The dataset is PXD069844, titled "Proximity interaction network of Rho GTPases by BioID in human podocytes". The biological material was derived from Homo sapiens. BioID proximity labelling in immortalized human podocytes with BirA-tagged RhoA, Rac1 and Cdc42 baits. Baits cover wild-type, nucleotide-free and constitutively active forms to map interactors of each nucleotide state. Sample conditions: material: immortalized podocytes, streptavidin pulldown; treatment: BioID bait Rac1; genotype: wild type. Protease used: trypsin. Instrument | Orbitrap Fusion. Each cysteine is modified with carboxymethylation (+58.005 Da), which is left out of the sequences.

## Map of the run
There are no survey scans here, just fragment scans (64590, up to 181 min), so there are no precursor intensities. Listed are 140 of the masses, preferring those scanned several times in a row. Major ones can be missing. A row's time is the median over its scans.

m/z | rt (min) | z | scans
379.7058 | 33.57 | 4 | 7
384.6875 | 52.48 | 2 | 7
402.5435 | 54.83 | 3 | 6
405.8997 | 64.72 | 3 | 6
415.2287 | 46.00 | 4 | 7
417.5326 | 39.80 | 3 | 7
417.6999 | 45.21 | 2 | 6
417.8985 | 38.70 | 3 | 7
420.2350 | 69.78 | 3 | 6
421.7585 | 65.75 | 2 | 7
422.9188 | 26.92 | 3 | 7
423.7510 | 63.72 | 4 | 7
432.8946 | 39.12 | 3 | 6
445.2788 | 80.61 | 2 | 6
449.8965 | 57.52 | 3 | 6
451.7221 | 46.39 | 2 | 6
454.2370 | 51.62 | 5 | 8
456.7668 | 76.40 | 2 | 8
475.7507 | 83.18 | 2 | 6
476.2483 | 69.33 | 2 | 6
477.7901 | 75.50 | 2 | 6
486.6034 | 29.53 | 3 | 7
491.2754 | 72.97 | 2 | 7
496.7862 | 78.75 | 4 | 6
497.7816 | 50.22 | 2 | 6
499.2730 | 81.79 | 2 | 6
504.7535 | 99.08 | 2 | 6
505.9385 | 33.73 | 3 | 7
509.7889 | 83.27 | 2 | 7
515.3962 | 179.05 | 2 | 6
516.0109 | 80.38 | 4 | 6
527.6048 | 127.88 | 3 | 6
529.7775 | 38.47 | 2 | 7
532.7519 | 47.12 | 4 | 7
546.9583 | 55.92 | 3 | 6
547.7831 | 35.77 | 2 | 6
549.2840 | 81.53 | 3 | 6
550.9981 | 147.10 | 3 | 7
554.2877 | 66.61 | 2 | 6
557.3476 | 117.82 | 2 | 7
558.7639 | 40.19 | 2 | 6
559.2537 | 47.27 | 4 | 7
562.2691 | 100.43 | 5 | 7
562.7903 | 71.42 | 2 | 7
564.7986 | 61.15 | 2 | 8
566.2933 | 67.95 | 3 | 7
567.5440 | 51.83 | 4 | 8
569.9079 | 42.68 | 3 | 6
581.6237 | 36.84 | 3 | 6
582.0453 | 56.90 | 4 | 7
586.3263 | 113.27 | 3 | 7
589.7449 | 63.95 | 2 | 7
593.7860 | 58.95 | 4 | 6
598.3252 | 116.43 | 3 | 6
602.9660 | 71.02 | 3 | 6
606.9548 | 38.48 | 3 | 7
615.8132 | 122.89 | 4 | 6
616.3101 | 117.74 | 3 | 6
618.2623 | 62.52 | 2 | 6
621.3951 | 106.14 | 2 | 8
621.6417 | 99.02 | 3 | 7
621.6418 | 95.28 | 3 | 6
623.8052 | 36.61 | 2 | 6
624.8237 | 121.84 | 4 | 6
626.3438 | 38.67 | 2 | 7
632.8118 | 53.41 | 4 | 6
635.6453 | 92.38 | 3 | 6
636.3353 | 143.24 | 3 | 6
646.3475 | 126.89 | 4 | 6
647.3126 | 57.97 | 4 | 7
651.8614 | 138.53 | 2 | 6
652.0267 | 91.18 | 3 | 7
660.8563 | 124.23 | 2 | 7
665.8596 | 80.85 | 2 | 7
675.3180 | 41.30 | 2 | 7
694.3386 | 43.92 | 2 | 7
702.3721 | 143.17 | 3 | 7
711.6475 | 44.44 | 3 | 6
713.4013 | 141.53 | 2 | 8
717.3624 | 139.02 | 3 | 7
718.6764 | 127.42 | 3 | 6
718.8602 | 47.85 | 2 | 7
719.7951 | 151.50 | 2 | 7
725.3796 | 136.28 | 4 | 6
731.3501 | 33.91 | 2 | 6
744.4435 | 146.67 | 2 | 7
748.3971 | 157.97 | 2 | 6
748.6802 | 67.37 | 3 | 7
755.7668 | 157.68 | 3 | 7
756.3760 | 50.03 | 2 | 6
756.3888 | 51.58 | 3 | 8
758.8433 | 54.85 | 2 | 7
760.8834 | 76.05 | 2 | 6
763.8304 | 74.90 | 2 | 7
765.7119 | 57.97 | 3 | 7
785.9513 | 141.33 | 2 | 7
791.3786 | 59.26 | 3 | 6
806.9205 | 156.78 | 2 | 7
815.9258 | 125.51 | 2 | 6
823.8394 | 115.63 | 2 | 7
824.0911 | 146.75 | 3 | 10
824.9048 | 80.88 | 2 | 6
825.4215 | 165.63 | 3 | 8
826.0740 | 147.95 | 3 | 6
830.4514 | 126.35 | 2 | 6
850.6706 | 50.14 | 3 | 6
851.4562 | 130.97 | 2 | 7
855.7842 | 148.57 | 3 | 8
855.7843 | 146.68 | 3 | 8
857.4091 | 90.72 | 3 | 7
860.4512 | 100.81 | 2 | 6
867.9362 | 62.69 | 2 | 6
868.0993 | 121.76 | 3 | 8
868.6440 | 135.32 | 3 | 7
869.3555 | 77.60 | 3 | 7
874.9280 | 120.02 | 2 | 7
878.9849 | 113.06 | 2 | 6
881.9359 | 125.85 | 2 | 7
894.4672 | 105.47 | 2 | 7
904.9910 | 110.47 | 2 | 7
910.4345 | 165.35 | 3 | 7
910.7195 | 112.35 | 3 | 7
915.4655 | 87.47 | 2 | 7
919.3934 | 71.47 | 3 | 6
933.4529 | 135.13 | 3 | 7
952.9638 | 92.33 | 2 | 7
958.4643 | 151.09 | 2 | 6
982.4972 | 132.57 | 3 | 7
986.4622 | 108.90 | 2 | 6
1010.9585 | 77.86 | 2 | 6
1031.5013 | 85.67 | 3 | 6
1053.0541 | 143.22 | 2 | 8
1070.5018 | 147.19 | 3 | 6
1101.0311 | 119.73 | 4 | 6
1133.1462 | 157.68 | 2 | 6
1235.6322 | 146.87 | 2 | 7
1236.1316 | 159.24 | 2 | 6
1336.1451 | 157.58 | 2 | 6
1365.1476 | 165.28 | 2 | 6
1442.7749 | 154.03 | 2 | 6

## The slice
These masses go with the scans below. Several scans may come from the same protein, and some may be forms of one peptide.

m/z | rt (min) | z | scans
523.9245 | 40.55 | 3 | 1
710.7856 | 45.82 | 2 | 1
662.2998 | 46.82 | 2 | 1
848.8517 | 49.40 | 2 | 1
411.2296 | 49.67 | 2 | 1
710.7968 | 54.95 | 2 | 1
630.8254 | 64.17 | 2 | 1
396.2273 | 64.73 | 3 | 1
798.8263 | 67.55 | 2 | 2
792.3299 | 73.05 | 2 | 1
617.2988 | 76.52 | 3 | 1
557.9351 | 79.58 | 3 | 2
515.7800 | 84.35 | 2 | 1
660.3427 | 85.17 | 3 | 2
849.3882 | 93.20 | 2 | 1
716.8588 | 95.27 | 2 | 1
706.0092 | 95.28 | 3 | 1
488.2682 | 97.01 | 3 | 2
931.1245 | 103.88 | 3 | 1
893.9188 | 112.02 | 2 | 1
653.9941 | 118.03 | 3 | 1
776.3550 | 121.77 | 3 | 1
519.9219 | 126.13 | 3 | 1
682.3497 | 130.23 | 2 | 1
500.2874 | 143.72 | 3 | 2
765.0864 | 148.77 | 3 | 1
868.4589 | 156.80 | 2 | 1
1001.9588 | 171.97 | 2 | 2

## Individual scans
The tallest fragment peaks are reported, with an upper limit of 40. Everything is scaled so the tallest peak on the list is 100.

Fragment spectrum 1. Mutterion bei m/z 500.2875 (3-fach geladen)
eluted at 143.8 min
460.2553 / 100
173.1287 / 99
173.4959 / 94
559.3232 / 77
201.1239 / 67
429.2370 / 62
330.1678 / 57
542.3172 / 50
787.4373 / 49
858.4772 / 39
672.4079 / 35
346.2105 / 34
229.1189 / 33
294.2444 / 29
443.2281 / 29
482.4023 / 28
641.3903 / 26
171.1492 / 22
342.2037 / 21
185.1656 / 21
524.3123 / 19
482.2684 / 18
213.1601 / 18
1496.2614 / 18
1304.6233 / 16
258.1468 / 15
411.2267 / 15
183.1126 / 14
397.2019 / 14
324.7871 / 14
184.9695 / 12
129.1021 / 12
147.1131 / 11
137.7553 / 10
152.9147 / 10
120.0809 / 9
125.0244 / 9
Putative peptide: SLEVLVADLVNAQK
Confidence: near certain, 99%
Source protein: E3 ubiquitin-protein ligase XIAP (XIAP, P98170)
Peak assignments:
460.2553 / 100 y4
173.1287 / 99 a2
173.4959 / 94 unknown
559.3232 / 77 y5
201.1239 / 67 b2
429.2370 / 62 b4
330.1678 / 57 b3
542.3172 / 50 b5
787.4373 / 49 y7
858.4772 / 39 y8
672.4079 / 35 y6
346.2105 / 34 y3
229.1189 / 33 int(EV)
294.2444 / 29 unknown
443.2281 / 29 y4-NH3
482.4023 / 28 unknown
641.3903 / 26 b6
171.1492 / 22 unknown
342.2037 / 21 int(LEV)
185.1656 / 21 int(VL-CO)
524.3123 / 19 b5-H2O
482.2684 / 18 unknown
213.1601 / 18 int(VL)
1496.2614 / 18 unknown
1304.6233 / 16 unknown
258.1468 / 15 y2-NH3
411.2267 / 15 b4-H2O
183.1126 / 14 b2-H2O
397.2019 / 14 unknown
324.7871 / 14 unknown
184.9695 / 12 unknown
129.1021 / 12 y1-H2O
147.1131 / 11 y1
137.7553 / 10 unknown
152.9147 / 10 unknown
120.0809 / 9 unknown
125.0244 / 9 unknown

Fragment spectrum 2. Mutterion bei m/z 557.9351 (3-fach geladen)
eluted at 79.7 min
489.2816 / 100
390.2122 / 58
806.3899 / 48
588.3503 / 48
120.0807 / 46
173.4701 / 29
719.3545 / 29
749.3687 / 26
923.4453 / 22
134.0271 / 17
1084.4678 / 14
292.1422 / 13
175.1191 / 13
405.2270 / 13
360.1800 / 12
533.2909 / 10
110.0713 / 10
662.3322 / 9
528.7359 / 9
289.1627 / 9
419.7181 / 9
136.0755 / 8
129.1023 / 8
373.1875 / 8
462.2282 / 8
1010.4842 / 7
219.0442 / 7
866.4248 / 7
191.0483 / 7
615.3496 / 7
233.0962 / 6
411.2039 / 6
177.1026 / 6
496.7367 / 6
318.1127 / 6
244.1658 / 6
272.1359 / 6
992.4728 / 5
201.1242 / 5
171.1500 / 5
Putative peptide: PGHLQEGFGCVVTNR
Confidence: near certain, 99%
Source protein: SERPINE1 mRNA-binding protein 1 (SERBP1, Q8NC51)
Peak assignments:
489.2816 / 100 y4
390.2122 / 58 y3
806.3899 / 48 y7
588.3503 / 48 y5
120.0807 / 46 immonium F
173.4701 / 29 unknown
719.3545 / 29 b7
749.3687 / 26 y6
923.4453 / 22 b9
134.0271 / 17 unknown
1084.4678 / 14 b10
292.1422 / 13 b3
175.1191 / 13 y1
405.2270 / 13 b4
360.1800 / 12 b7(2+)
533.2909 / 10 b5
110.0713 / 10 immonium H
662.3322 / 9 b6
528.7359 / 9 unknown
289.1627 / 9 y2
419.7181 / 9 unknown
136.0755 / 8 unknown
129.1023 / 8 unknown
373.1875 / 8 y3-NH3
462.2282 / 8 b9(2+)
1010.4842 / 7 y9
219.0442 / 7 int(GC)
866.4248 / 7 b8
191.0483 / 7 int(GC-CO)
615.3496 / 7 unknown
233.0962 / 6 unknown
411.2039 / 6 unknown
177.1026 / 6 unknown
496.7367 / 6 y9-H2O(2+)
318.1127 / 6 int(GCV)
244.1658 / 6 unknown
272.1359 / 6 y2-NH3
992.4728 / 5 y9-H2O
201.1242 / 5 int(VT)
171.1500 / 5 unknown

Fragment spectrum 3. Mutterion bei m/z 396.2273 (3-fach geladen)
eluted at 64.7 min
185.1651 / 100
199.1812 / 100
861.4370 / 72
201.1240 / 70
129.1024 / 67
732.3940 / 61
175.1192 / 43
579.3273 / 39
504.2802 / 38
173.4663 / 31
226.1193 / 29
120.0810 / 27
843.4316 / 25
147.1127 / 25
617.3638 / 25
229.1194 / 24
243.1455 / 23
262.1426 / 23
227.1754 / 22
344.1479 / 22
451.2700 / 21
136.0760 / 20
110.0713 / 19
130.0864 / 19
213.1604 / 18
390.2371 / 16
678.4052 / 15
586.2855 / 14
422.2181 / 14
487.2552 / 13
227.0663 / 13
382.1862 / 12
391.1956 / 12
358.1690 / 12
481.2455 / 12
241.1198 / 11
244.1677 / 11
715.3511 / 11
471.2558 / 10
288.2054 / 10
Putative peptide: LLVEDINKDK
Confidence: near certain, 99%
Source protein: Zinc transporter ZIP10 (SLC39A10, Q9ULF5)
Peak assignments:
185.1651 / 100 int(LV-CO)
199.1812 / 100 a2
861.4370 / 72 y7
201.1240 / 70 int(VE-CO)
129.1024 / 67 y1-H2O
732.3940 / 61 y6
175.1192 / 43 unknown
579.3273 / 39 unknown
504.2802 / 38 y4
173.4663 / 31 unknown
226.1193 / 29 unknown
120.0810 / 27 unknown
843.4316 / 25 y7-H2O
147.1127 / 25 y1
617.3638 / 25 y5
229.1194 / 24 int(VE)
243.1455 / 23 int(NK)
262.1426 / 23 y2
227.1754 / 22 b2
344.1479 / 22 int(VED)
451.2700 / 21 unknown
136.0760 / 20 unknown
110.0713 / 19 unknown
130.0864 / 19 y1-NH3
213.1604 / 18 int(LV)
390.2371 / 16 y3
678.4052 / 15 unknown
586.2855 / 14 unknown
422.2181 / 14 y7-H2O(2+)
487.2552 / 13 y4-NH3
227.0663 / 13 unknown
382.1862 / 12 unknown
391.1956 / 12 unknown
358.1690 / 12 unknown
481.2455 / 12 unknown
241.1198 / 11 unknown
244.1677 / 11 unknown
715.3511 / 11 unknown
471.2558 / 10 int(DINK)
288.2054 / 10 unknown

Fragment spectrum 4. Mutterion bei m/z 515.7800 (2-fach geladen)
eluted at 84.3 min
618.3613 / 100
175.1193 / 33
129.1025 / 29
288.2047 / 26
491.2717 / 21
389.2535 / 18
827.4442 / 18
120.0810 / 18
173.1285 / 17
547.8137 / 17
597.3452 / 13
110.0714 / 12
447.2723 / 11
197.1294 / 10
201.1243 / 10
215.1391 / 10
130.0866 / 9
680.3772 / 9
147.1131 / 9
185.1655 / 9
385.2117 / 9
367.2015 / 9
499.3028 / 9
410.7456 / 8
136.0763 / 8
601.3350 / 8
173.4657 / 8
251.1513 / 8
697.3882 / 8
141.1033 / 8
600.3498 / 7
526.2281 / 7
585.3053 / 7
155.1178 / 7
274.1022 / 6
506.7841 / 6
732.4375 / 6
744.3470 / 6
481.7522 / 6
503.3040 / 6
Putative peptide: (-17.03)-QTSITQTIR
Confidence: very likely, 95%
Source protein: Inactive rhomboid protein 1 (RHBDF1, Q96CC6)
Peak assignments:
618.3613 / 100 y5
175.1193 / 33 y1
129.1025 / 29 unknown
288.2047 / 26 y2
491.2717 / 21 unknown
389.2535 / 18 y3
827.4442 / 18 unknown
120.0810 / 18 unknown
173.1285 / 17 unknown
547.8137 / 17 unknown
597.3452 / 13 unknown
110.0714 / 12 unknown
447.2723 / 11 unknown
197.1294 / 10 unknown
201.1243 / 10 unknown
215.1391 / 10 unknown
130.0866 / 9 unknown
680.3772 / 9 unknown
147.1131 / 9 unknown
185.1655 / 9 unknown
385.2117 / 9 unknown
367.2015 / 9 unknown
499.3028 / 9 y4-H2O
410.7456 / 8 unknown
136.0763 / 8 unknown
601.3350 / 8 y5-NH3
173.4657 / 8 unknown
251.1513 / 8 unknown
697.3882 / 8 unknown
141.1033 / 8 unknown
600.3498 / 7 y5-H2O
526.2281 / 7 unknown
585.3053 / 7 unknown
155.1178 / 7 unknown
274.1022 / 6 unknown
506.7841 / 6 p-H2O(2+)
732.4375 / 6 unknown
744.3470 / 6 unknown
481.7522 / 6 unknown
503.3040 / 6 unknown

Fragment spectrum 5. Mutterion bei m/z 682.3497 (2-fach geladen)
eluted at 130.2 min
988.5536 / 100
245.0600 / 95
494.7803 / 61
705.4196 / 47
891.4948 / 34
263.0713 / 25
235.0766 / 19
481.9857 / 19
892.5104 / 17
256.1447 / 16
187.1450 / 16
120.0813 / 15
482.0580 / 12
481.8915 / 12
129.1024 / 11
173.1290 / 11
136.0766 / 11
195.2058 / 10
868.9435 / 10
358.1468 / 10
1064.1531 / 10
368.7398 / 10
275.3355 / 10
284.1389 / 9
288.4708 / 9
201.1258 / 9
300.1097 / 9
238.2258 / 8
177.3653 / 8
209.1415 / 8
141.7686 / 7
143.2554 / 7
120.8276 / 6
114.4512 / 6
Putative peptide: CTLPWGTLSSLK
Confidence: very likely, 90%
Source protein: Lysine-specific demethylase RSBN1L (RSBN1L, Q6PCB5)
Peak assignments:
988.5536 / 100 y9
245.0600 / 95 b2-H2O
494.7803 / 61 y9(2+)
705.4196 / 47 y7
891.4948 / 34 y8
263.0713 / 25 b2
235.0766 / 19 a2
481.9857 / 19 unknown
892.5104 / 17 unknown
256.1447 / 16 int(PW-CO)
187.1450 / 16 unknown
120.0813 / 15 unknown
482.0580 / 12 unknown
481.8915 / 12 unknown
129.1024 / 11 y1-H2O
173.1290 / 11 int(LS-CO)
136.0766 / 11 unknown
195.2058 / 10 unknown
868.9435 / 10 unknown
358.1468 / 10 b3-H2O
1064.1531 / 10 unknown
368.7398 / 10 unknown
275.3355 / 10 unknown
284.1389 / 9 int(PW)
288.4708 / 9 unknown
201.1258 / 9 int(LS)
300.1097 / 9 unknown
238.2258 / 8 unknown
177.3653 / 8 unknown
209.1415 / 8 unknown
141.7686 / 7 unknown
143.2554 / 7 unknown
120.8276 / 6 unknown
114.4512 / 6 unknown

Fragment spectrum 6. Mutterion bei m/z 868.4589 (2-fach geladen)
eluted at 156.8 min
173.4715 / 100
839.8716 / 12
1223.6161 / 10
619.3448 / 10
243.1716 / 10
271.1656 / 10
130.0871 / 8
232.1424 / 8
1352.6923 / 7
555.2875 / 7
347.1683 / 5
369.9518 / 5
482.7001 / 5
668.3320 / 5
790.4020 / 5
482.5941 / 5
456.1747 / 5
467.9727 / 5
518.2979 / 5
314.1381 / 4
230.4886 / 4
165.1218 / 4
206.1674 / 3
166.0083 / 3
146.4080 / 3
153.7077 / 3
Putative peptide: RNLELPRLS(+79.97)ETSIK
Confidence: long shot, 25%
Other possibilities: RNLELPRLSETS(+79.97)IK (long shot, 20%); RNLELPRLSET(+79.97)SIK (long shot, 10%); something else (toss-up, 45%)
Same sequence; the site is what is uncertain.
Source protein: LIM domain and actin-binding protein 1 (LIMA1, Q9UHB6), if the peptide is right
Peak assignments, assuming the first:
173.4715 / 100 unknown
839.8716 / 12 unknown
1223.6161 / 10 y10
619.3448 / 10 unknown
243.1716 / 10 y2-NH3
271.1656 / 10 unknown
130.0871 / 8 y1-NH3
232.1424 / 8 unknown
1352.6923 / 7 y11
555.2875 / 7 unknown
347.1683 / 5 unknown
369.9518 / 5 unknown
482.7001 / 5 unknown
668.3320 / 5 y11-NH3(2+)
790.4020 / 5 y13(2+)
482.5941 / 5 unknown
456.1747 / 5 unknown
467.9727 / 5 unknown
518.2979 / 5 unknown
314.1381 / 4 unknown
230.4886 / 4 unknown
165.1218 / 4 unknown
206.1674 / 3 unknown
166.0083 / 3 unknown
146.4080 / 3 unknown
153.7077 / 3 unknown

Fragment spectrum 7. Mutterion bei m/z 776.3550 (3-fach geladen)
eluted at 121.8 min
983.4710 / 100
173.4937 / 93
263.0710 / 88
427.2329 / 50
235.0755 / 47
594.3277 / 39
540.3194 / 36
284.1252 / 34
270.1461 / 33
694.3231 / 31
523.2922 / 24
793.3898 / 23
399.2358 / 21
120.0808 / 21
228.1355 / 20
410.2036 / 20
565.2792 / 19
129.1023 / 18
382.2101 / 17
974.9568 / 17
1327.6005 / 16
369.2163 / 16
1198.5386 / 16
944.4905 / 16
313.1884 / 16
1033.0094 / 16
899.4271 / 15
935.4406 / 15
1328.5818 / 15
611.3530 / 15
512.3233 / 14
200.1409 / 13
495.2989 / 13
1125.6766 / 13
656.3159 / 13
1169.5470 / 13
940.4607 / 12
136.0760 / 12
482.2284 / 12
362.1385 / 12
Putative peptide: TCVPADINKEEEFVEEFNR
Confidence: near certain, 99%
Source protein: E3 ubiquitin-protein ligase XIAP (XIAP, P98170)
Peak assignments:
983.4710 / 100 y16(2+)
173.4937 / 93 unknown
263.0710 / 88 b2
427.2329 / 50 unknown
235.0755 / 47 a2
594.3277 / 39 unknown
540.3194 / 36 unknown
284.1252 / 34 int(PAD)
270.1461 / 33 unknown
694.3231 / 31 y5
523.2922 / 24 unknown
793.3898 / 23 y6
399.2358 / 21 unknown
120.0808 / 21 immonium F
228.1355 / 20 int(IN)
410.2036 / 20 unknown
565.2792 / 19 y4
129.1023 / 18 unknown
382.2101 / 17 unknown
974.9568 / 17 y16-NH3(2+)
1327.6005 / 16 y10
369.2163 / 16 unknown
1198.5386 / 16 y9
944.4905 / 16 unknown
313.1884 / 16 unknown
1033.0094 / 16 y17(2+)
899.4271 / 15 y14(2+)
935.4406 / 15 unknown
1328.5818 / 15 unknown
611.3530 / 15 unknown
512.3233 / 14 unknown
200.1409 / 13 int(IN-CO)
495.2989 / 13 unknown
1125.6766 / 13 unknown
656.3159 / 13 unknown
1169.5470 / 13 unknown
940.4607 / 12 y7
136.0760 / 12 unknown
482.2284 / 12 unknown
362.1385 / 12 b3

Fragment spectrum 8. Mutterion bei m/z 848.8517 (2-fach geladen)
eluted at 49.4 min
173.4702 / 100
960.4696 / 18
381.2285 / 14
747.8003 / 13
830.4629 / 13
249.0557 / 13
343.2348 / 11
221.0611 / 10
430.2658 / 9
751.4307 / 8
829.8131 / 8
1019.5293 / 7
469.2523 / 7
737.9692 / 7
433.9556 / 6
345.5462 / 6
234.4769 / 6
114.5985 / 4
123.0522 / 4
Putative peptide: SCGTDSQSENEASPVK
Confidence: very likely, 90%
Source protein: AN1-type zinc finger protein 3 (ZFAND3, Q9H8U3)
Peak assignments:
173.4702 / 100 unknown
960.4696 / 18 y9
381.2285 / 14 unknown
747.8003 / 13 unknown
830.4629 / 13 unknown
249.0557 / 13 b2
343.2348 / 11 y3
221.0611 / 10 a2
430.2658 / 9 y4
751.4307 / 8 unknown
829.8131 / 8 unknown
1019.5293 / 7 unknown
469.2523 / 7 unknown
737.9692 / 7 unknown
433.9556 / 6 unknown
345.5462 / 6 unknown
234.4769 / 6 unknown
114.5985 / 4 unknown
123.0522 / 4 unknown

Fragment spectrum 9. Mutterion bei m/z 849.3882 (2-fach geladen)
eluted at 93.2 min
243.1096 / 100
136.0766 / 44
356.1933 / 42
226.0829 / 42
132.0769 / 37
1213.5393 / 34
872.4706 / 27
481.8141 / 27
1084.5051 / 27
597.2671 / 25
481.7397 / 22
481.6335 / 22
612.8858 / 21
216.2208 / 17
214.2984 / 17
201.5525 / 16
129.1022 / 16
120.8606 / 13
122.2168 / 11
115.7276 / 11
Putative peptide: NQLEESEFTCAAAVK
Confidence: very likely, 90%
Source protein: Unconventional myosin-XVIIIa (MYO18A, Q92614)
Peak assignments:
243.1096 / 100 b2
136.0766 / 44 unknown
356.1933 / 42 b3
226.0829 / 42 b2-NH3
132.0769 / 37 unknown
1213.5393 / 34 y11
872.4706 / 27 unknown
481.8141 / 27 unknown
1084.5051 / 27 y10
597.2671 / 25 unknown
481.7397 / 22 unknown
481.6335 / 22 unknown
612.8858 / 21 unknown
216.2208 / 17 unknown
214.2984 / 17 unknown
201.5525 / 16 unknown
129.1022 / 16 y1-H2O
120.8606 / 13 unknown
122.2168 / 11 unknown
115.7276 / 11 unknown

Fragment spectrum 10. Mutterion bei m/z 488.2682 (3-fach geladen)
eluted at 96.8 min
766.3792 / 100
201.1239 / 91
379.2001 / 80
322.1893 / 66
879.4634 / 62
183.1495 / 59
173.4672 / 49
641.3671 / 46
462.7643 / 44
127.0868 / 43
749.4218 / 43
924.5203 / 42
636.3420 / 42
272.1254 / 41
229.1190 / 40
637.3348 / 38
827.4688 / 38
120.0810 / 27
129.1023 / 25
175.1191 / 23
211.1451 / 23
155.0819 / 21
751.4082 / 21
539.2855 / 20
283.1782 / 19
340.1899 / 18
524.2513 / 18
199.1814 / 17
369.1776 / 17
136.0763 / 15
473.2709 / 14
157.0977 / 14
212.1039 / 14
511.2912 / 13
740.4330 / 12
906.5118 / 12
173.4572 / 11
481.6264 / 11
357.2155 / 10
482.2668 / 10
Putative peptide: unassigned

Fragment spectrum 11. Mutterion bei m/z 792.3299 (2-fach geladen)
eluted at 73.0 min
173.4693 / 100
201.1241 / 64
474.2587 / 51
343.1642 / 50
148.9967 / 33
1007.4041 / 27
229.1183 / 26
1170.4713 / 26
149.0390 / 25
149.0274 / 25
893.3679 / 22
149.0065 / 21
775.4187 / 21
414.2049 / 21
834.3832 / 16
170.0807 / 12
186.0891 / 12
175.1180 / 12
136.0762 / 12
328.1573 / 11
Putative peptide: DINAYNCEEPTEK
Confidence: near certain, 99%
Source protein: Peroxiredoxin-6 (PRDX6, P30041)
Peak assignments:
173.4693 / 100 unknown
201.1241 / 64 a2
474.2587 / 51 y4
343.1642 / 50 b3
148.9967 / 33 unknown
1007.4041 / 27 y8
229.1183 / 26 b2
1170.4713 / 26 y9
149.0390 / 25 unknown
149.0274 / 25 unknown
893.3679 / 22 y7
149.0065 / 21 unknown
775.4187 / 21 unknown
414.2049 / 21 b4
834.3832 / 16 unknown
170.0807 / 12 unknown
186.0891 / 12 int(NA)
175.1180 / 12 unknown
136.0762 / 12 immonium Y
328.1573 / 11 unknown

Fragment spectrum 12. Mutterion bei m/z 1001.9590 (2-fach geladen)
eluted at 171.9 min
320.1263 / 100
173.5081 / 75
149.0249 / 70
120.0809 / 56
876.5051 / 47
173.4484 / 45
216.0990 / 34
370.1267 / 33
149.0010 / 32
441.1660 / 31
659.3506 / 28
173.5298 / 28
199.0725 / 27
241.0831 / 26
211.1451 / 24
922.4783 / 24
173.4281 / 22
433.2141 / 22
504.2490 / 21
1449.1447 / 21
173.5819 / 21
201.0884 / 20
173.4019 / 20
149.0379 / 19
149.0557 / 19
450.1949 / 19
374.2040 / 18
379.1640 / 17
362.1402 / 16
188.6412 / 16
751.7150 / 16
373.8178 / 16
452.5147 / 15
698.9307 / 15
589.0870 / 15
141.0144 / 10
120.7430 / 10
Putative peptide: (-17.03)-QEEAEDPACIPIFWVSK
Confidence: very likely, 90%
Source protein: Serine/threonine-protein kinase PLK1 (PLK1, P53350)
Peak assignments:
320.1263 / 100 unknown
173.5081 / 75 unknown
149.0249 / 70 unknown
120.0809 / 56 immonium F
876.5051 / 47 y7
173.4484 / 45 unknown
216.0990 / 34 unknown
370.1267 / 33 b3
149.0010 / 32 unknown
441.1660 / 31 b4
659.3506 / 28 unknown
173.5298 / 28 unknown
199.0725 / 27 unknown
241.0831 / 26 b2
211.1451 / 24 unknown
922.4783 / 24 unknown
173.4281 / 22 unknown
433.2141 / 22 unknown
504.2490 / 21 unknown
1449.1447 / 21 unknown
173.5819 / 21 unknown
201.0884 / 20 unknown
173.4019 / 20 unknown
149.0379 / 19 unknown
149.0557 / 19 unknown
450.1949 / 19 unknown
374.2040 / 18 unknown
379.1640 / 17 unknown
362.1402 / 16 unknown
188.6412 / 16 unknown
751.7150 / 16 unknown
373.8178 / 16 unknown
452.5147 / 15 unknown
698.9307 / 15 unknown
589.0870 / 15 unknown
141.0144 / 10 unknown
120.7430 / 10 unknown

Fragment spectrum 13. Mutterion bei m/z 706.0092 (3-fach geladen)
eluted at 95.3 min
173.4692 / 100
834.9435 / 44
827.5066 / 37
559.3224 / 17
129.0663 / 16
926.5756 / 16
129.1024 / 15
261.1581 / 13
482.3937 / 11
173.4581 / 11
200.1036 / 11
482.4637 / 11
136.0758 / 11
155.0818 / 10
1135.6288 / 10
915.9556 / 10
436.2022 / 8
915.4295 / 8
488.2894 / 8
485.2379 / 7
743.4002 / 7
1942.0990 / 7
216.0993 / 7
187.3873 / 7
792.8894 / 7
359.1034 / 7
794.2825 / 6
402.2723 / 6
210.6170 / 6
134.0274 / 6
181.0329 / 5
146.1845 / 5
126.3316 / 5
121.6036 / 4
Putative peptide: AGASCPSGGHVADIYLANINK
Confidence: very likely, 90%
Source protein: SLIT-ROBO Rho GTPase-activating protein 2 (SRGAP2, O75044)
Peak assignments:
173.4692 / 100 unknown
834.9435 / 44 y16(2+)
827.5066 / 37 unknown
559.3224 / 17 y5
129.0663 / 16 b2
926.5756 / 16 unknown
129.1024 / 15 y1-H2O
261.1581 / 13 y2
482.3937 / 11 unknown
173.4581 / 11 unknown
200.1036 / 11 b3
482.4637 / 11 unknown
136.0758 / 11 immonium Y
155.0818 / 10 unknown
1135.6288 / 10 unknown
915.9556 / 10 unknown
436.2022 / 8 unknown
915.4295 / 8 unknown
488.2894 / 8 y4
485.2379 / 7 unknown
743.4002 / 7 unknown
1942.0990 / 7 unknown
216.0993 / 7 int(GAS)
187.3873 / 7 unknown
792.8894 / 7 unknown
359.1034 / 7 unknown
794.2825 / 6 unknown
402.2723 / 6 unknown
210.6170 / 6 unknown
134.0274 / 6 unknown
181.0329 / 5 unknown
146.1845 / 5 unknown
126.3316 / 5 unknown
121.6036 / 4 unknown

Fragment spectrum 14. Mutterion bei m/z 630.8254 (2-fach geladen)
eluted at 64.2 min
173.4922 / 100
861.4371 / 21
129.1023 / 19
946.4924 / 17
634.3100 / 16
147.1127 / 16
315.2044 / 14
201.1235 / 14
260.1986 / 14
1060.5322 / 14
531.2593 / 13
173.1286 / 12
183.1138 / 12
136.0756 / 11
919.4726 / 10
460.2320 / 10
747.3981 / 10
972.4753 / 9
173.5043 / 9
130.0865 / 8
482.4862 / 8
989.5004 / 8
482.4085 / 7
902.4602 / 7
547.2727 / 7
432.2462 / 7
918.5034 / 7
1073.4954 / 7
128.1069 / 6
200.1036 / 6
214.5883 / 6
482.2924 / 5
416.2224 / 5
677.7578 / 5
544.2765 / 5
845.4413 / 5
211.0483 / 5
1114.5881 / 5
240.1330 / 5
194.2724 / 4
Putative peptide: VTAQNLSDGDIK
Confidence: near certain, 99%
Source protein: Coiled-coil and C2 domain-containing protein 2A (CC2D2A, Q9P2K1)
Peak assignments:
173.4922 / 100 unknown
861.4371 / 21 y8
129.1023 / 19 y1-H2O
946.4924 / 17 unknown
634.3100 / 16 y6
147.1127 / 16 y1
315.2044 / 14 unknown
201.1235 / 14 b2
260.1986 / 14 y2
1060.5322 / 14 y10
531.2593 / 13 unknown
173.1286 / 12 a2
183.1138 / 12 b2-H2O
136.0756 / 11 unknown
919.4726 / 10 unknown
460.2320 / 10 unknown
747.3981 / 10 y7
972.4753 / 9 y9-NH3
173.5043 / 9 unknown
130.0865 / 8 y1-NH3
482.4862 / 8 unknown
989.5004 / 8 y9
482.4085 / 7 unknown
902.4602 / 7 unknown
547.2727 / 7 y5
432.2462 / 7 y4
918.5034 / 7 unknown
1073.4954 / 7 unknown
128.1069 / 6 unknown
200.1036 / 6 unknown
214.5883 / 6 unknown
482.2924 / 5 unknown
416.2224 / 5 unknown
677.7578 / 5 unknown
544.2765 / 5 unknown
845.4413 / 5 unknown
211.0483 / 5 unknown
1114.5881 / 5 unknown
240.1330 / 5 unknown
194.2724 / 4 unknown

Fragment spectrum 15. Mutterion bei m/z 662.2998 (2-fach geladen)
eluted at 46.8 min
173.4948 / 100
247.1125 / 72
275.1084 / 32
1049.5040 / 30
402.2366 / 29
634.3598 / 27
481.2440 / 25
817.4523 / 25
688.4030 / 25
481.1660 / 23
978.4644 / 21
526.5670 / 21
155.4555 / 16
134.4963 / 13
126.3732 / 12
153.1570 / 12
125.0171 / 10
Putative peptide: CLACESAKPGTK
Confidence: very likely, 90%
Source protein: Nuclear pore complex protein Nup153 (NUP153, P49790)
Peak assignments:
173.4948 / 100 unknown
247.1125 / 72 a2
275.1084 / 32 b2
1049.5040 / 30 y10
402.2366 / 29 y4
634.3598 / 27 unknown
481.2440 / 25 unknown
817.4523 / 25 y8
688.4030 / 25 y7
481.1660 / 23 unknown
978.4644 / 21 y9
526.5670 / 21 unknown
155.4555 / 16 unknown
134.4963 / 13 unknown
126.3732 / 12 unknown
153.1570 / 12 unknown
125.0171 / 10 unknown

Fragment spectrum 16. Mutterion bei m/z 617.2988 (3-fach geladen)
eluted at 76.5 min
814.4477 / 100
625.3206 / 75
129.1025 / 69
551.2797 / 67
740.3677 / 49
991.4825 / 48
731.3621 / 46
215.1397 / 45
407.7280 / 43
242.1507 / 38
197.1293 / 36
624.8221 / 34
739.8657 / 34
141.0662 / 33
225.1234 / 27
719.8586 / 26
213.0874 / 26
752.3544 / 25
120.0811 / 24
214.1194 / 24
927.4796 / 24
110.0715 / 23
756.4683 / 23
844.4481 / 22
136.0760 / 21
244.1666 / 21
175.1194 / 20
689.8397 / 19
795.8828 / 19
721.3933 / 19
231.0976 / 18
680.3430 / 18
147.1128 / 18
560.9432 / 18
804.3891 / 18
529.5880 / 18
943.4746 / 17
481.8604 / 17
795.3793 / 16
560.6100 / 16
Putative peptide: ELETEFGTEPGKEVER
Confidence: very likely, 90%
Source protein: Coiled-coil and C2 domain-containing protein 2A (CC2D2A, Q9P2K1)
Peak assignments:
814.4477 / 100 y7
625.3206 / 75 unknown
129.1025 / 69 unknown
551.2797 / 67 y10(2+)
740.3677 / 49 y13(2+) iso1
991.4825 / 48 unknown
731.3621 / 46 y13-NH3(2+)
215.1397 / 45 a2
407.7280 / 43 y7(2+)
242.1507 / 38 unknown
197.1293 / 36 unknown
624.8221 / 34 y11(2+)
739.8657 / 34 y13(2+)
141.0662 / 33 unknown
225.1234 / 27 b2-H2O
719.8586 / 26 unknown
213.0874 / 26 unknown
752.3544 / 25 unknown
120.0811 / 24 immonium F
214.1194 / 24 unknown
927.4796 / 24 unknown
110.0715 / 23 unknown
756.4683 / 23 unknown
844.4481 / 22 unknown
136.0760 / 21 unknown
244.1666 / 21 unknown
175.1194 / 20 y1
689.8397 / 19 unknown
795.8828 / 19 y14-NH3(2+)
721.3933 / 19 unknown
231.0976 / 18 unknown
680.3430 / 18 y12-H2O(2+)
147.1128 / 18 unknown
560.9432 / 18 unknown
804.3891 / 18 y14(2+)
529.5880 / 18 unknown
943.4746 / 17 y8
481.8604 / 17 unknown
795.3793 / 16 y14-H2O(2+)
560.6100 / 16 unknown

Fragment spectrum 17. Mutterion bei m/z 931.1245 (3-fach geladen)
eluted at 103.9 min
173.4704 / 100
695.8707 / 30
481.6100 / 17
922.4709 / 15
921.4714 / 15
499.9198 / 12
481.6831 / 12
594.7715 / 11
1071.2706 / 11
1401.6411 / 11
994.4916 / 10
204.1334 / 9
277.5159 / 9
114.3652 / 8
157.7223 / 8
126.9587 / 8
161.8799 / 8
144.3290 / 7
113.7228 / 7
Putative peptide: (+42.01)-AEPPSPVHCVAAAAPTATVSEKEPFGK
Confidence: toss-up, 60%
Other possibilities: something else (toss-up, 40%)
Source protein: Lysine-specific demethylase RSBN1L (RSBN1L, Q6PCB5), if the peptide is right
Peak assignments:
173.4704 / 100 unknown
695.8707 / 30 y13(2+)
481.6100 / 17 unknown
922.4709 / 15 y8 iso1
921.4714 / 15 y8
499.9198 / 12 unknown
481.6831 / 12 unknown
594.7715 / 11 b11(2+)
1071.2706 / 11 unknown
1401.6411 / 11 b14
994.4916 / 10 unknown
204.1334 / 9 y2
277.5159 / 9 unknown
114.3652 / 8 unknown
157.7223 / 8 unknown
126.9587 / 8 unknown
161.8799 / 8 unknown
144.3290 / 7 unknown
113.7228 / 7 unknown

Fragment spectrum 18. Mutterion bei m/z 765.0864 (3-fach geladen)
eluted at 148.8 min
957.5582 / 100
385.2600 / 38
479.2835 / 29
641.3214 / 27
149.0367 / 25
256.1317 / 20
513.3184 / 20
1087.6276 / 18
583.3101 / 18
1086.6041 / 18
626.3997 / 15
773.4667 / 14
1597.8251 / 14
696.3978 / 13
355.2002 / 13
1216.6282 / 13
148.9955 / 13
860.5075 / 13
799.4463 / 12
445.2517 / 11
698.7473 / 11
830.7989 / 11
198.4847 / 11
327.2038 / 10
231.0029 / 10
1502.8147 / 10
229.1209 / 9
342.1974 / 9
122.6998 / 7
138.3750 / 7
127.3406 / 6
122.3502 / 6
Putative peptide: LDIPSAVPLTAEEPSFLQPLR
Confidence: near certain, 99%
Source protein: Inactive rhomboid protein 1 (RHBDF1, Q96CC6)
Peak assignments:
957.5582 / 100 y8
385.2600 / 38 y3
479.2835 / 29 y8(2+)
641.3214 / 27 int(PLTAEE)
149.0367 / 25 unknown
256.1317 / 20 int(PSA)
513.3184 / 20 y4
1087.6276 / 18 unknown
583.3101 / 18 unknown
1086.6041 / 18 y9
626.3997 / 15 y5
773.4667 / 14 y6
1597.8251 / 14 unknown
696.3978 / 13 b7
355.2002 / 13 int(PSAV)
1216.6282 / 13 unknown
148.9955 / 13 unknown
860.5075 / 13 y7
799.4463 / 12 y14(2+)
445.2517 / 11 int(PSFL)
698.7473 / 11 unknown
830.7989 / 11 unknown
198.4847 / 11 unknown
327.2038 / 10 unknown
231.0029 / 10 unknown
1502.8147 / 10 unknown
229.1209 / 9 b2
342.1974 / 9 unknown
122.6998 / 7 unknown
138.3750 / 7 unknown
127.3406 / 6 unknown
122.3502 / 6 unknown

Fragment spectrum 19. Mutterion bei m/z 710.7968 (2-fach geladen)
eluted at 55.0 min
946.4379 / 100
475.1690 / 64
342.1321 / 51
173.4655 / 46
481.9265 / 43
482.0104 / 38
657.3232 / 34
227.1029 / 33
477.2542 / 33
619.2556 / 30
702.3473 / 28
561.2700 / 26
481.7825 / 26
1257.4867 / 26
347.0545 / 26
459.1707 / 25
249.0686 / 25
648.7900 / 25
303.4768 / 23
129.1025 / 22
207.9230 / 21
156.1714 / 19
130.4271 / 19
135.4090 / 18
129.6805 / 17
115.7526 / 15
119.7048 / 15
Putative peptide: no confident match

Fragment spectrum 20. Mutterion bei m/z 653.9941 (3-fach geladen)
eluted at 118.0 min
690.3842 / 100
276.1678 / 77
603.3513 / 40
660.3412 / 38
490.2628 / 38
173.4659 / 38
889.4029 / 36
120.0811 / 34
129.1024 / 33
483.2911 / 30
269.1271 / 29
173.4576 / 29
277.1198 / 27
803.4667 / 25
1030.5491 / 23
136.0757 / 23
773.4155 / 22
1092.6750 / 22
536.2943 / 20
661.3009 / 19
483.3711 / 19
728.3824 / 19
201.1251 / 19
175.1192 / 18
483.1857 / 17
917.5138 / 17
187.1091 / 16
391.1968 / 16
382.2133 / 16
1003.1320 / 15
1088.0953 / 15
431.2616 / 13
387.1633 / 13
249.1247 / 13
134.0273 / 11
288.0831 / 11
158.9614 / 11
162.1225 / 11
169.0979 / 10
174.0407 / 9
Putative peptide: DLKEELCPGNLSLVDTR
Confidence: near certain, 99%
Source protein: Lysine-specific demethylase RSBN1L (RSBN1L, Q6PCB5)
Peak assignments:
690.3842 / 100 y6
276.1678 / 77 y2
603.3513 / 40 y5
660.3412 / 38 unknown
490.2628 / 38 y4
173.4659 / 38 unknown
889.4029 / 36 b7
120.0811 / 34 unknown
129.1024 / 33 unknown
483.2911 / 30 unknown
269.1271 / 29 int(PGN)
173.4576 / 29 unknown
277.1198 / 27 unknown
803.4667 / 25 y7
1030.5491 / 23 unknown
136.0757 / 23 unknown
773.4155 / 22 unknown
1092.6750 / 22 unknown
536.2943 / 20 y10(2+)
661.3009 / 19 unknown
483.3711 / 19 unknown
728.3824 / 19 b6
201.1251 / 19 a2
175.1192 / 18 y1
483.1857 / 17 unknown
917.5138 / 17 y8
187.1091 / 16 unknown
391.1968 / 16 y3
382.2133 / 16 int(PGNL)
1003.1320 / 15 unknown
1088.0953 / 15 unknown
431.2616 / 13 unknown
387.1633 / 13 unknown
249.1247 / 13 unknown
134.0273 / 11 unknown
288.0831 / 11 unknown
158.9614 / 11 unknown
162.1225 / 11 unknown
169.0979 / 10 unknown
174.0407 / 9 unknown

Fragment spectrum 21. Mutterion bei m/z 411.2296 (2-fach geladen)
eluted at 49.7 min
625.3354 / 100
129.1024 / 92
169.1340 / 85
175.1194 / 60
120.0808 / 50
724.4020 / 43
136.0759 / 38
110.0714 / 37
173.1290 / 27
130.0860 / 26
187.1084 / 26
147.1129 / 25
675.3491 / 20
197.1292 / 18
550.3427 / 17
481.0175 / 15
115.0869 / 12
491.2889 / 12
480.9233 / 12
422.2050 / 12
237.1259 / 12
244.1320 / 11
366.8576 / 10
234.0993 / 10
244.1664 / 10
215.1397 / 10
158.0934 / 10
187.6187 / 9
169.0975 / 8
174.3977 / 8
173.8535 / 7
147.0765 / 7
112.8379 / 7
Putative peptide: no peptide assigned

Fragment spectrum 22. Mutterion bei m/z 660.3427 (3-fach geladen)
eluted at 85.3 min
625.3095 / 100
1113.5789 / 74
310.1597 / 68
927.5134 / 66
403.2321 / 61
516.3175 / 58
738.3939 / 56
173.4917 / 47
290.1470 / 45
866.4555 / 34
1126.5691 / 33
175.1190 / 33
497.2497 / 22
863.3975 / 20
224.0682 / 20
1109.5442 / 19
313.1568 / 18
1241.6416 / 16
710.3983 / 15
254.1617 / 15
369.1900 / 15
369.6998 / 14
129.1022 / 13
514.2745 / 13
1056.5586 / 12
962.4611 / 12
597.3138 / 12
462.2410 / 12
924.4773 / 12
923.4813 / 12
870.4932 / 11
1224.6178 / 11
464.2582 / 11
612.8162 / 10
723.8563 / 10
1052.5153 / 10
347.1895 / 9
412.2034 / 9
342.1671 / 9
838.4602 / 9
Putative peptide: RPDQQLQGEGK(+226.08)IIDR
Confidence: very likely, 90%
Source protein: SERPINE1 mRNA-binding protein 1 (SERBP1, Q8NC51)
Peak assignments:
625.3095 / 100 b5
1113.5789 / 74 y8
310.1597 / 68 unknown
927.5134 / 66 y6
403.2321 / 61 y3
516.3175 / 58 y4
738.3939 / 56 b6
173.4917 / 47 unknown
290.1470 / 45 y2
866.4555 / 34 b7
1126.5691 / 33 unknown
175.1190 / 33 y1
497.2497 / 22 b4
863.3975 / 20 unknown
224.0682 / 20 unknown
1109.5442 / 19 b10
313.1568 / 18 b5(2+)
1241.6416 / 16 y9
710.3983 / 15 a6
254.1617 / 15 b2
369.1900 / 15 b3
369.6998 / 14 b6(2+)
129.1022 / 13 unknown
514.2745 / 13 unknown
1056.5586 / 12 y7
962.4611 / 12 unknown
597.3138 / 12 a5
462.2410 / 12 b8(2+)
924.4773 / 12 b8 iso1
923.4813 / 12 b8
870.4932 / 11 y5
1224.6178 / 11 y9-NH3
464.2582 / 11 y6(2+)
612.8162 / 10 y9-NH3(2+)
723.8563 / 10 b11-NH3(2+)
1052.5153 / 10 b9
347.1895 / 9 unknown
412.2034 / 9 int(GK(+226.08))
342.1671 / 9 unknown
838.4602 / 9 a7

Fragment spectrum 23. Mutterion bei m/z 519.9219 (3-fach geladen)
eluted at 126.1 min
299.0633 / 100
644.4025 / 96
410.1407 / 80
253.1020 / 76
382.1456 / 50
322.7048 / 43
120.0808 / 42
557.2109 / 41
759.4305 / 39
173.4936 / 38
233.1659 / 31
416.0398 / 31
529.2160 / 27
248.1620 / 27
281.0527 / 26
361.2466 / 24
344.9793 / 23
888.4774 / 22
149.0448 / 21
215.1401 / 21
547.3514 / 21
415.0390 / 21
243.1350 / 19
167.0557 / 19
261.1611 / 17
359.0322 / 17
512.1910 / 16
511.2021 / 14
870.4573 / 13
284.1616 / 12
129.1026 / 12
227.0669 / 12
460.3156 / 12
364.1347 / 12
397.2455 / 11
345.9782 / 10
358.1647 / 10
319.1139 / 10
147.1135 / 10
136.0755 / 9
Putative peptide: FETFCLDPSLVTK
Confidence: near certain, 98%
Source protein: Signal recognition particle subunit SRP68 (SRP68, Q9UHB9)
Peak assignments:
299.0633 / 100 unknown
644.4025 / 96 y6
410.1407 / 80 int(TFC)
253.1020 / 76 unknown
382.1456 / 50 unknown
322.7048 / 43 y6(2+)
120.0808 / 42 immonium F
557.2109 / 41 unknown
759.4305 / 39 y7
173.4936 / 38 unknown
233.1659 / 31 unknown
416.0398 / 31 unknown
529.2160 / 27 unknown
248.1620 / 27 y2
281.0527 / 26 unknown
361.2466 / 24 unknown
344.9793 / 23 unknown
888.4774 / 22 unknown
149.0448 / 21 unknown
215.1401 / 21 unknown
547.3514 / 21 y5
415.0390 / 21 unknown
243.1350 / 19 unknown
167.0557 / 19 unknown
261.1611 / 17 unknown
359.0322 / 17 unknown
512.1910 / 16 unknown
511.2021 / 14 unknown
870.4573 / 13 unknown
284.1616 / 12 unknown
129.1026 / 12 y1-H2O
227.0669 / 12 unknown
460.3156 / 12 y4
364.1347 / 12 unknown
397.2455 / 11 int(PSLV)
345.9782 / 10 unknown
358.1647 / 10 unknown
319.1139 / 10 unknown
147.1135 / 10 y1
136.0755 / 9 unknown

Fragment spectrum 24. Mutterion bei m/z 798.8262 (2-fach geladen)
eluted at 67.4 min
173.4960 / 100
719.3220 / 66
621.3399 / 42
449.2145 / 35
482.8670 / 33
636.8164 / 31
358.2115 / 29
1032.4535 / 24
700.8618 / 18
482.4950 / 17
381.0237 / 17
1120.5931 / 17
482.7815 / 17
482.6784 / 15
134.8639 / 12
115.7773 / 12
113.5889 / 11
Putative peptide: KRCSEGHSCCSII
Confidence: toss-up, 45%
Other possibilities: something else (toss-up, 55%)
Source protein: Rho-related GTP-binding protein RhoJ (RHOJ, Q9H4E5), if the peptide is right
Peak assignments:
173.4960 / 100 unknown
719.3220 / 66 b6
621.3399 / 42 unknown
449.2145 / 35 unknown
482.8670 / 33 unknown
636.8164 / 31 unknown
358.2115 / 29 unknown
1032.4535 / 24 unknown
700.8618 / 18 unknown
482.4950 / 17 unknown
381.0237 / 17 unknown
1120.5931 / 17 unknown
482.7815 / 17 unknown
482.6784 / 15 unknown
134.8639 / 12 unknown
115.7773 / 12 unknown
113.5889 / 11 unknown

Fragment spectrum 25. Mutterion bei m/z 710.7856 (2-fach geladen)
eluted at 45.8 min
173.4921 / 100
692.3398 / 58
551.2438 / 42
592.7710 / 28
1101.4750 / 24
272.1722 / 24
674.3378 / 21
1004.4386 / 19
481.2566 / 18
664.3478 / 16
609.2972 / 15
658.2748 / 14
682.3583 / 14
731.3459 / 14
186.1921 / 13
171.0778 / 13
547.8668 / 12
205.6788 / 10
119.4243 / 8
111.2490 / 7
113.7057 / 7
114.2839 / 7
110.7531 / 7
Putative peptide: GCTPSGEGADSEPR
Confidence: very likely, 90%
Source protein: G-patch domain and KOW motifs-containing protein (GPKOW, Q92917)
Peak assignments:
173.4921 / 100 unknown
692.3398 / 58 unknown
551.2438 / 42 y11(2+)
592.7710 / 28 y12-H2O(2+)
1101.4750 / 24 y11
272.1722 / 24 y2
674.3378 / 21 unknown
1004.4386 / 19 y10
481.2566 / 18 unknown
664.3478 / 16 unknown
609.2972 / 15 unknown
658.2748 / 14 unknown
682.3583 / 14 unknown
731.3459 / 14 y7
186.1921 / 13 unknown
171.0778 / 13 unknown
547.8668 / 12 unknown
205.6788 / 10 unknown
119.4243 / 8 unknown
111.2490 / 7 unknown
113.7057 / 7 unknown
114.2839 / 7 unknown
110.7531 / 7 unknown

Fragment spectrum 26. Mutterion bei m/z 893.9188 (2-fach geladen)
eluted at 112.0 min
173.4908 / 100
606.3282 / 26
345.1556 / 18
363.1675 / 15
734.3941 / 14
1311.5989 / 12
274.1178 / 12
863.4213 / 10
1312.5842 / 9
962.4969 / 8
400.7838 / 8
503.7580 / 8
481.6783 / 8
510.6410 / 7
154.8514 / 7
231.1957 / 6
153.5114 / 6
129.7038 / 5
Putative peptide: GFSAISCTVEGAPASFGK
Confidence: very likely, 90%
Source protein: Multivesicular body subunit 12A (MVB12A, Q96EY5)
Peak assignments:
173.4908 / 100 unknown
606.3282 / 26 y6
345.1556 / 18 b4-H2O
363.1675 / 15 b4
734.3941 / 14 y8
1311.5989 / 12 y13
274.1178 / 12 b3-H2O
863.4213 / 10 y9
1312.5842 / 9 unknown
962.4969 / 8 y10
400.7838 / 8 unknown
503.7580 / 8 unknown
481.6783 / 8 unknown
510.6410 / 7 unknown
154.8514 / 7 unknown
231.1957 / 6 unknown
153.5114 / 6 unknown
129.7038 / 5 unknown

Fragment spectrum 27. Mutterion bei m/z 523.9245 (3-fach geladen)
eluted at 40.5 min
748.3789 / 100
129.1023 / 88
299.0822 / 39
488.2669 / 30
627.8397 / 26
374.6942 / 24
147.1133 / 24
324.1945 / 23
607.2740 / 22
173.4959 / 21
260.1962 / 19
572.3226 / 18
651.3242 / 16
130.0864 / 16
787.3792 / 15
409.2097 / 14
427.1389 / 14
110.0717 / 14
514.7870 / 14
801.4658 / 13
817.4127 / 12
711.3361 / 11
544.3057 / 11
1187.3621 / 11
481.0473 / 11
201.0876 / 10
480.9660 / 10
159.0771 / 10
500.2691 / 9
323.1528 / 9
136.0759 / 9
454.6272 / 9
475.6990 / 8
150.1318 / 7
Putative peptide: CHQGPIKPYQQGR
Confidence: very likely, 90%
Source protein: Nuclear pore complex protein Nup153 (NUP153, P49790)
Peak assignments:
748.3789 / 100 y6
129.1023 / 88 unknown
299.0822 / 39 b2
488.2669 / 30 y4
627.8397 / 26 y11-NH3(2+)
374.6942 / 24 y6(2+)
147.1133 / 24 unknown
324.1945 / 23 unknown
607.2740 / 22 unknown
173.4959 / 21 unknown
260.1962 / 19 unknown
572.3226 / 18 y10(2+)
651.3242 / 16 y5
130.0864 / 16 unknown
787.3792 / 15 unknown
409.2097 / 14 unknown
427.1389 / 14 b3
110.0717 / 14 immonium H
514.7870 / 14 unknown
801.4658 / 13 unknown
817.4127 / 12 unknown
711.3361 / 11 unknown
544.3057 / 11 unknown
1187.3621 / 11 unknown
481.0473 / 11 unknown
201.0876 / 10 unknown
480.9660 / 10 unknown
159.0771 / 10 unknown
500.2691 / 9 unknown
323.1528 / 9 unknown
136.0759 / 9 immonium Y
454.6272 / 9 unknown
475.6990 / 8 unknown
150.1318 / 7 unknown

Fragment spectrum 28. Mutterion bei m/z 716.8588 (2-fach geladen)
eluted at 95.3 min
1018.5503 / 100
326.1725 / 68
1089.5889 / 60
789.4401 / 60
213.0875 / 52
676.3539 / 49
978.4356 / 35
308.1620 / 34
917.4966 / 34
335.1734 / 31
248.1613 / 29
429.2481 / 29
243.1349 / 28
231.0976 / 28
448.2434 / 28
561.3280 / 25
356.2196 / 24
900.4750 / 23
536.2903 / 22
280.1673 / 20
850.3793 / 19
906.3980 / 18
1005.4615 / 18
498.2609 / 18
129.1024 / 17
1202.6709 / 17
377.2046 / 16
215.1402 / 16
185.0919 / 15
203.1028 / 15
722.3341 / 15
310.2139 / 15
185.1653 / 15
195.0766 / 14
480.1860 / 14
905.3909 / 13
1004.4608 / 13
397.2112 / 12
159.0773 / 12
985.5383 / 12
Putative peptide: LELVQQELGSCR
Confidence: very likely, 90%
Source protein: AN1-type zinc finger protein 3 (ZFAND3, Q9H8U3)
Peak assignments:
1018.5503 / 100 unknown
326.1725 / 68 unknown
1089.5889 / 60 unknown
789.4401 / 60 unknown
213.0875 / 52 unknown
676.3539 / 49 unknown
978.4356 / 35 y8
308.1620 / 34 unknown
917.4966 / 34 unknown
335.1734 / 31 unknown
248.1613 / 29 unknown
429.2481 / 29 unknown
243.1349 / 28 b2
231.0976 / 28 unknown
448.2434 / 28 unknown
561.3280 / 25 unknown
356.2196 / 24 b3
900.4750 / 23 unknown
536.2903 / 22 unknown
280.1673 / 20 unknown
850.3793 / 19 y7
906.3980 / 18 unknown
1005.4615 / 18 unknown
498.2609 / 18 unknown
129.1024 / 17 unknown
1202.6709 / 17 unknown
377.2046 / 16 unknown
215.1402 / 16 a2
185.0919 / 15 unknown
203.1028 / 15 unknown
722.3341 / 15 unknown
310.2139 / 15 unknown
185.1653 / 15 unknown
195.0766 / 14 unknown
480.1860 / 14 y4
905.3909 / 13 unknown
1004.4608 / 13 unknown
397.2112 / 12 unknown
159.0773 / 12 unknown
985.5383 / 12 unknown
Probably mixed in: ETLATQLDLAETK (2+), giving b2 231.0976, y2 248.1613, y3 377.2046, y4 448.2434, y5 561.3280, y6 676.3539, y7 789.4401, y8 917.4966, y9 1018.5503, y10 1089.5889, y11 1202.6709

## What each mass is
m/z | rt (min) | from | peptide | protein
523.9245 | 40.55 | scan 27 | CHQGPIKPYQQGR | NUP153
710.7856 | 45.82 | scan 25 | GCTPSGEGADSEPR | GPKOW
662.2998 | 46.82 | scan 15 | CLACESAKPGTK | NUP153
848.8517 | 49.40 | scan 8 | SCGTDSQSENEASPVK | ZFAND3
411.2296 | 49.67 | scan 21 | unknown | -
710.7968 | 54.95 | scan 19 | unknown | -
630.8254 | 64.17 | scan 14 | VTAQNLSDGDIK | CC2D2A
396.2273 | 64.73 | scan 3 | LLVEDINKDK | SLC39A10
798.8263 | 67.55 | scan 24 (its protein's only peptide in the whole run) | KRCSEGHSCCSII (only a guess) | RHOJ, if the peptide is right (rests on one peptide)
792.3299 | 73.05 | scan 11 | DINAYNCEEPTEK | PRDX6
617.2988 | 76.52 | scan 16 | ELETEFGTEPGKEVER | CC2D2A
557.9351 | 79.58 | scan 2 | PGHLQEGFGCVVTNR | SERBP1
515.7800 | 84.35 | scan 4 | (-17.03)-QTSITQTIR | RHBDF1
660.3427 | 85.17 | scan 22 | RPDQQLQGEGK(+226.08)IIDR | SERBP1
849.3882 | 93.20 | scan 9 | NQLEESEFTCAAAVK | MYO18A
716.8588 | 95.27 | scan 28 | LELVQQELGSCR | ZFAND3
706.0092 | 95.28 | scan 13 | AGASCPSGGHVADIYLANINK | SRGAP2
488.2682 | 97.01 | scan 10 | unknown | -
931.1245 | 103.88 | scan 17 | (+42.01)-AEPPSPVHCVAAAAPTATVSEKEPFGK (uncertain) | RSBN1L, if the peptide is right
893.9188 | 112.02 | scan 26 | GFSAISCTVEGAPASFGK | MVB12A
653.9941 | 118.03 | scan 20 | DLKEELCPGNLSLVDTR | RSBN1L
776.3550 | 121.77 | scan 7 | TCVPADINKEEEFVEEFNR | XIAP
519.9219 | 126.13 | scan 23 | FETFCLDPSLVTK | SRP68
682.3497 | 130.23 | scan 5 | CTLPWGTLSSLK | RSBN1L
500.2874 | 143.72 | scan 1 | SLEVLVADLVNAQK | XIAP
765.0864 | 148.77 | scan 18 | LDIPSAVPLTAEEPSFLQPLR | RHBDF1
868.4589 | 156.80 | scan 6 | RNLELPRLS(+79.97)ETSIK (only a guess) | LIMA1, if the peptide is right
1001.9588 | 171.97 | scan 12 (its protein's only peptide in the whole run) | (-17.03)-QEEAEDPACIPIFWVSK | PLK1 (rests on one peptide)

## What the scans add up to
- Scans 1 and 7: 2 peptides of E3 ubiquitin-protein ligase XIAP (XIAP, P98170). These scans cover residues 11-29 and 406-419 of its 497 residues.
- Scans 2 and 22: 2 peptides of SERPINE1 mRNA-binding protein 1 (SERBP1, Q8NC51). These scans cover residues 2-16 and 112-126 of its 408 residues.
- Scans 4 and 18: 2 peptides of Inactive rhomboid protein 1 (RHBDF1, Q96CC6). These scans cover residues 22-42 and 74-82 of its 855 residues.
- Scans 5 and 20: 2 peptides of Lysine-specific demethylase RSBN1L (RSBN1L, Q6PCB5). These scans cover residues 495-506 and 812-828 of its 846 residues. Scan 17 may belong here too.
- Scans 8 and 28: 2 peptides of AN1-type zinc finger protein 3 (ZFAND3, Q9H8U3). These scans cover residues 117-132 and 164-175 of its 227 residues.
- Scans 14 and 16: 2 peptides of Coiled-coil and C2 domain-containing protein 2A (CC2D2A, Q9P2K1). These scans cover residues 138-153 and 1031-1042 of its 1620 residues.
- Scans 15 and 27: 2 peptides of Nuclear pore complex protein Nup153 (NUP153, P49790). These scans cover residues 21-33 and 871-882 of its 1475 residues.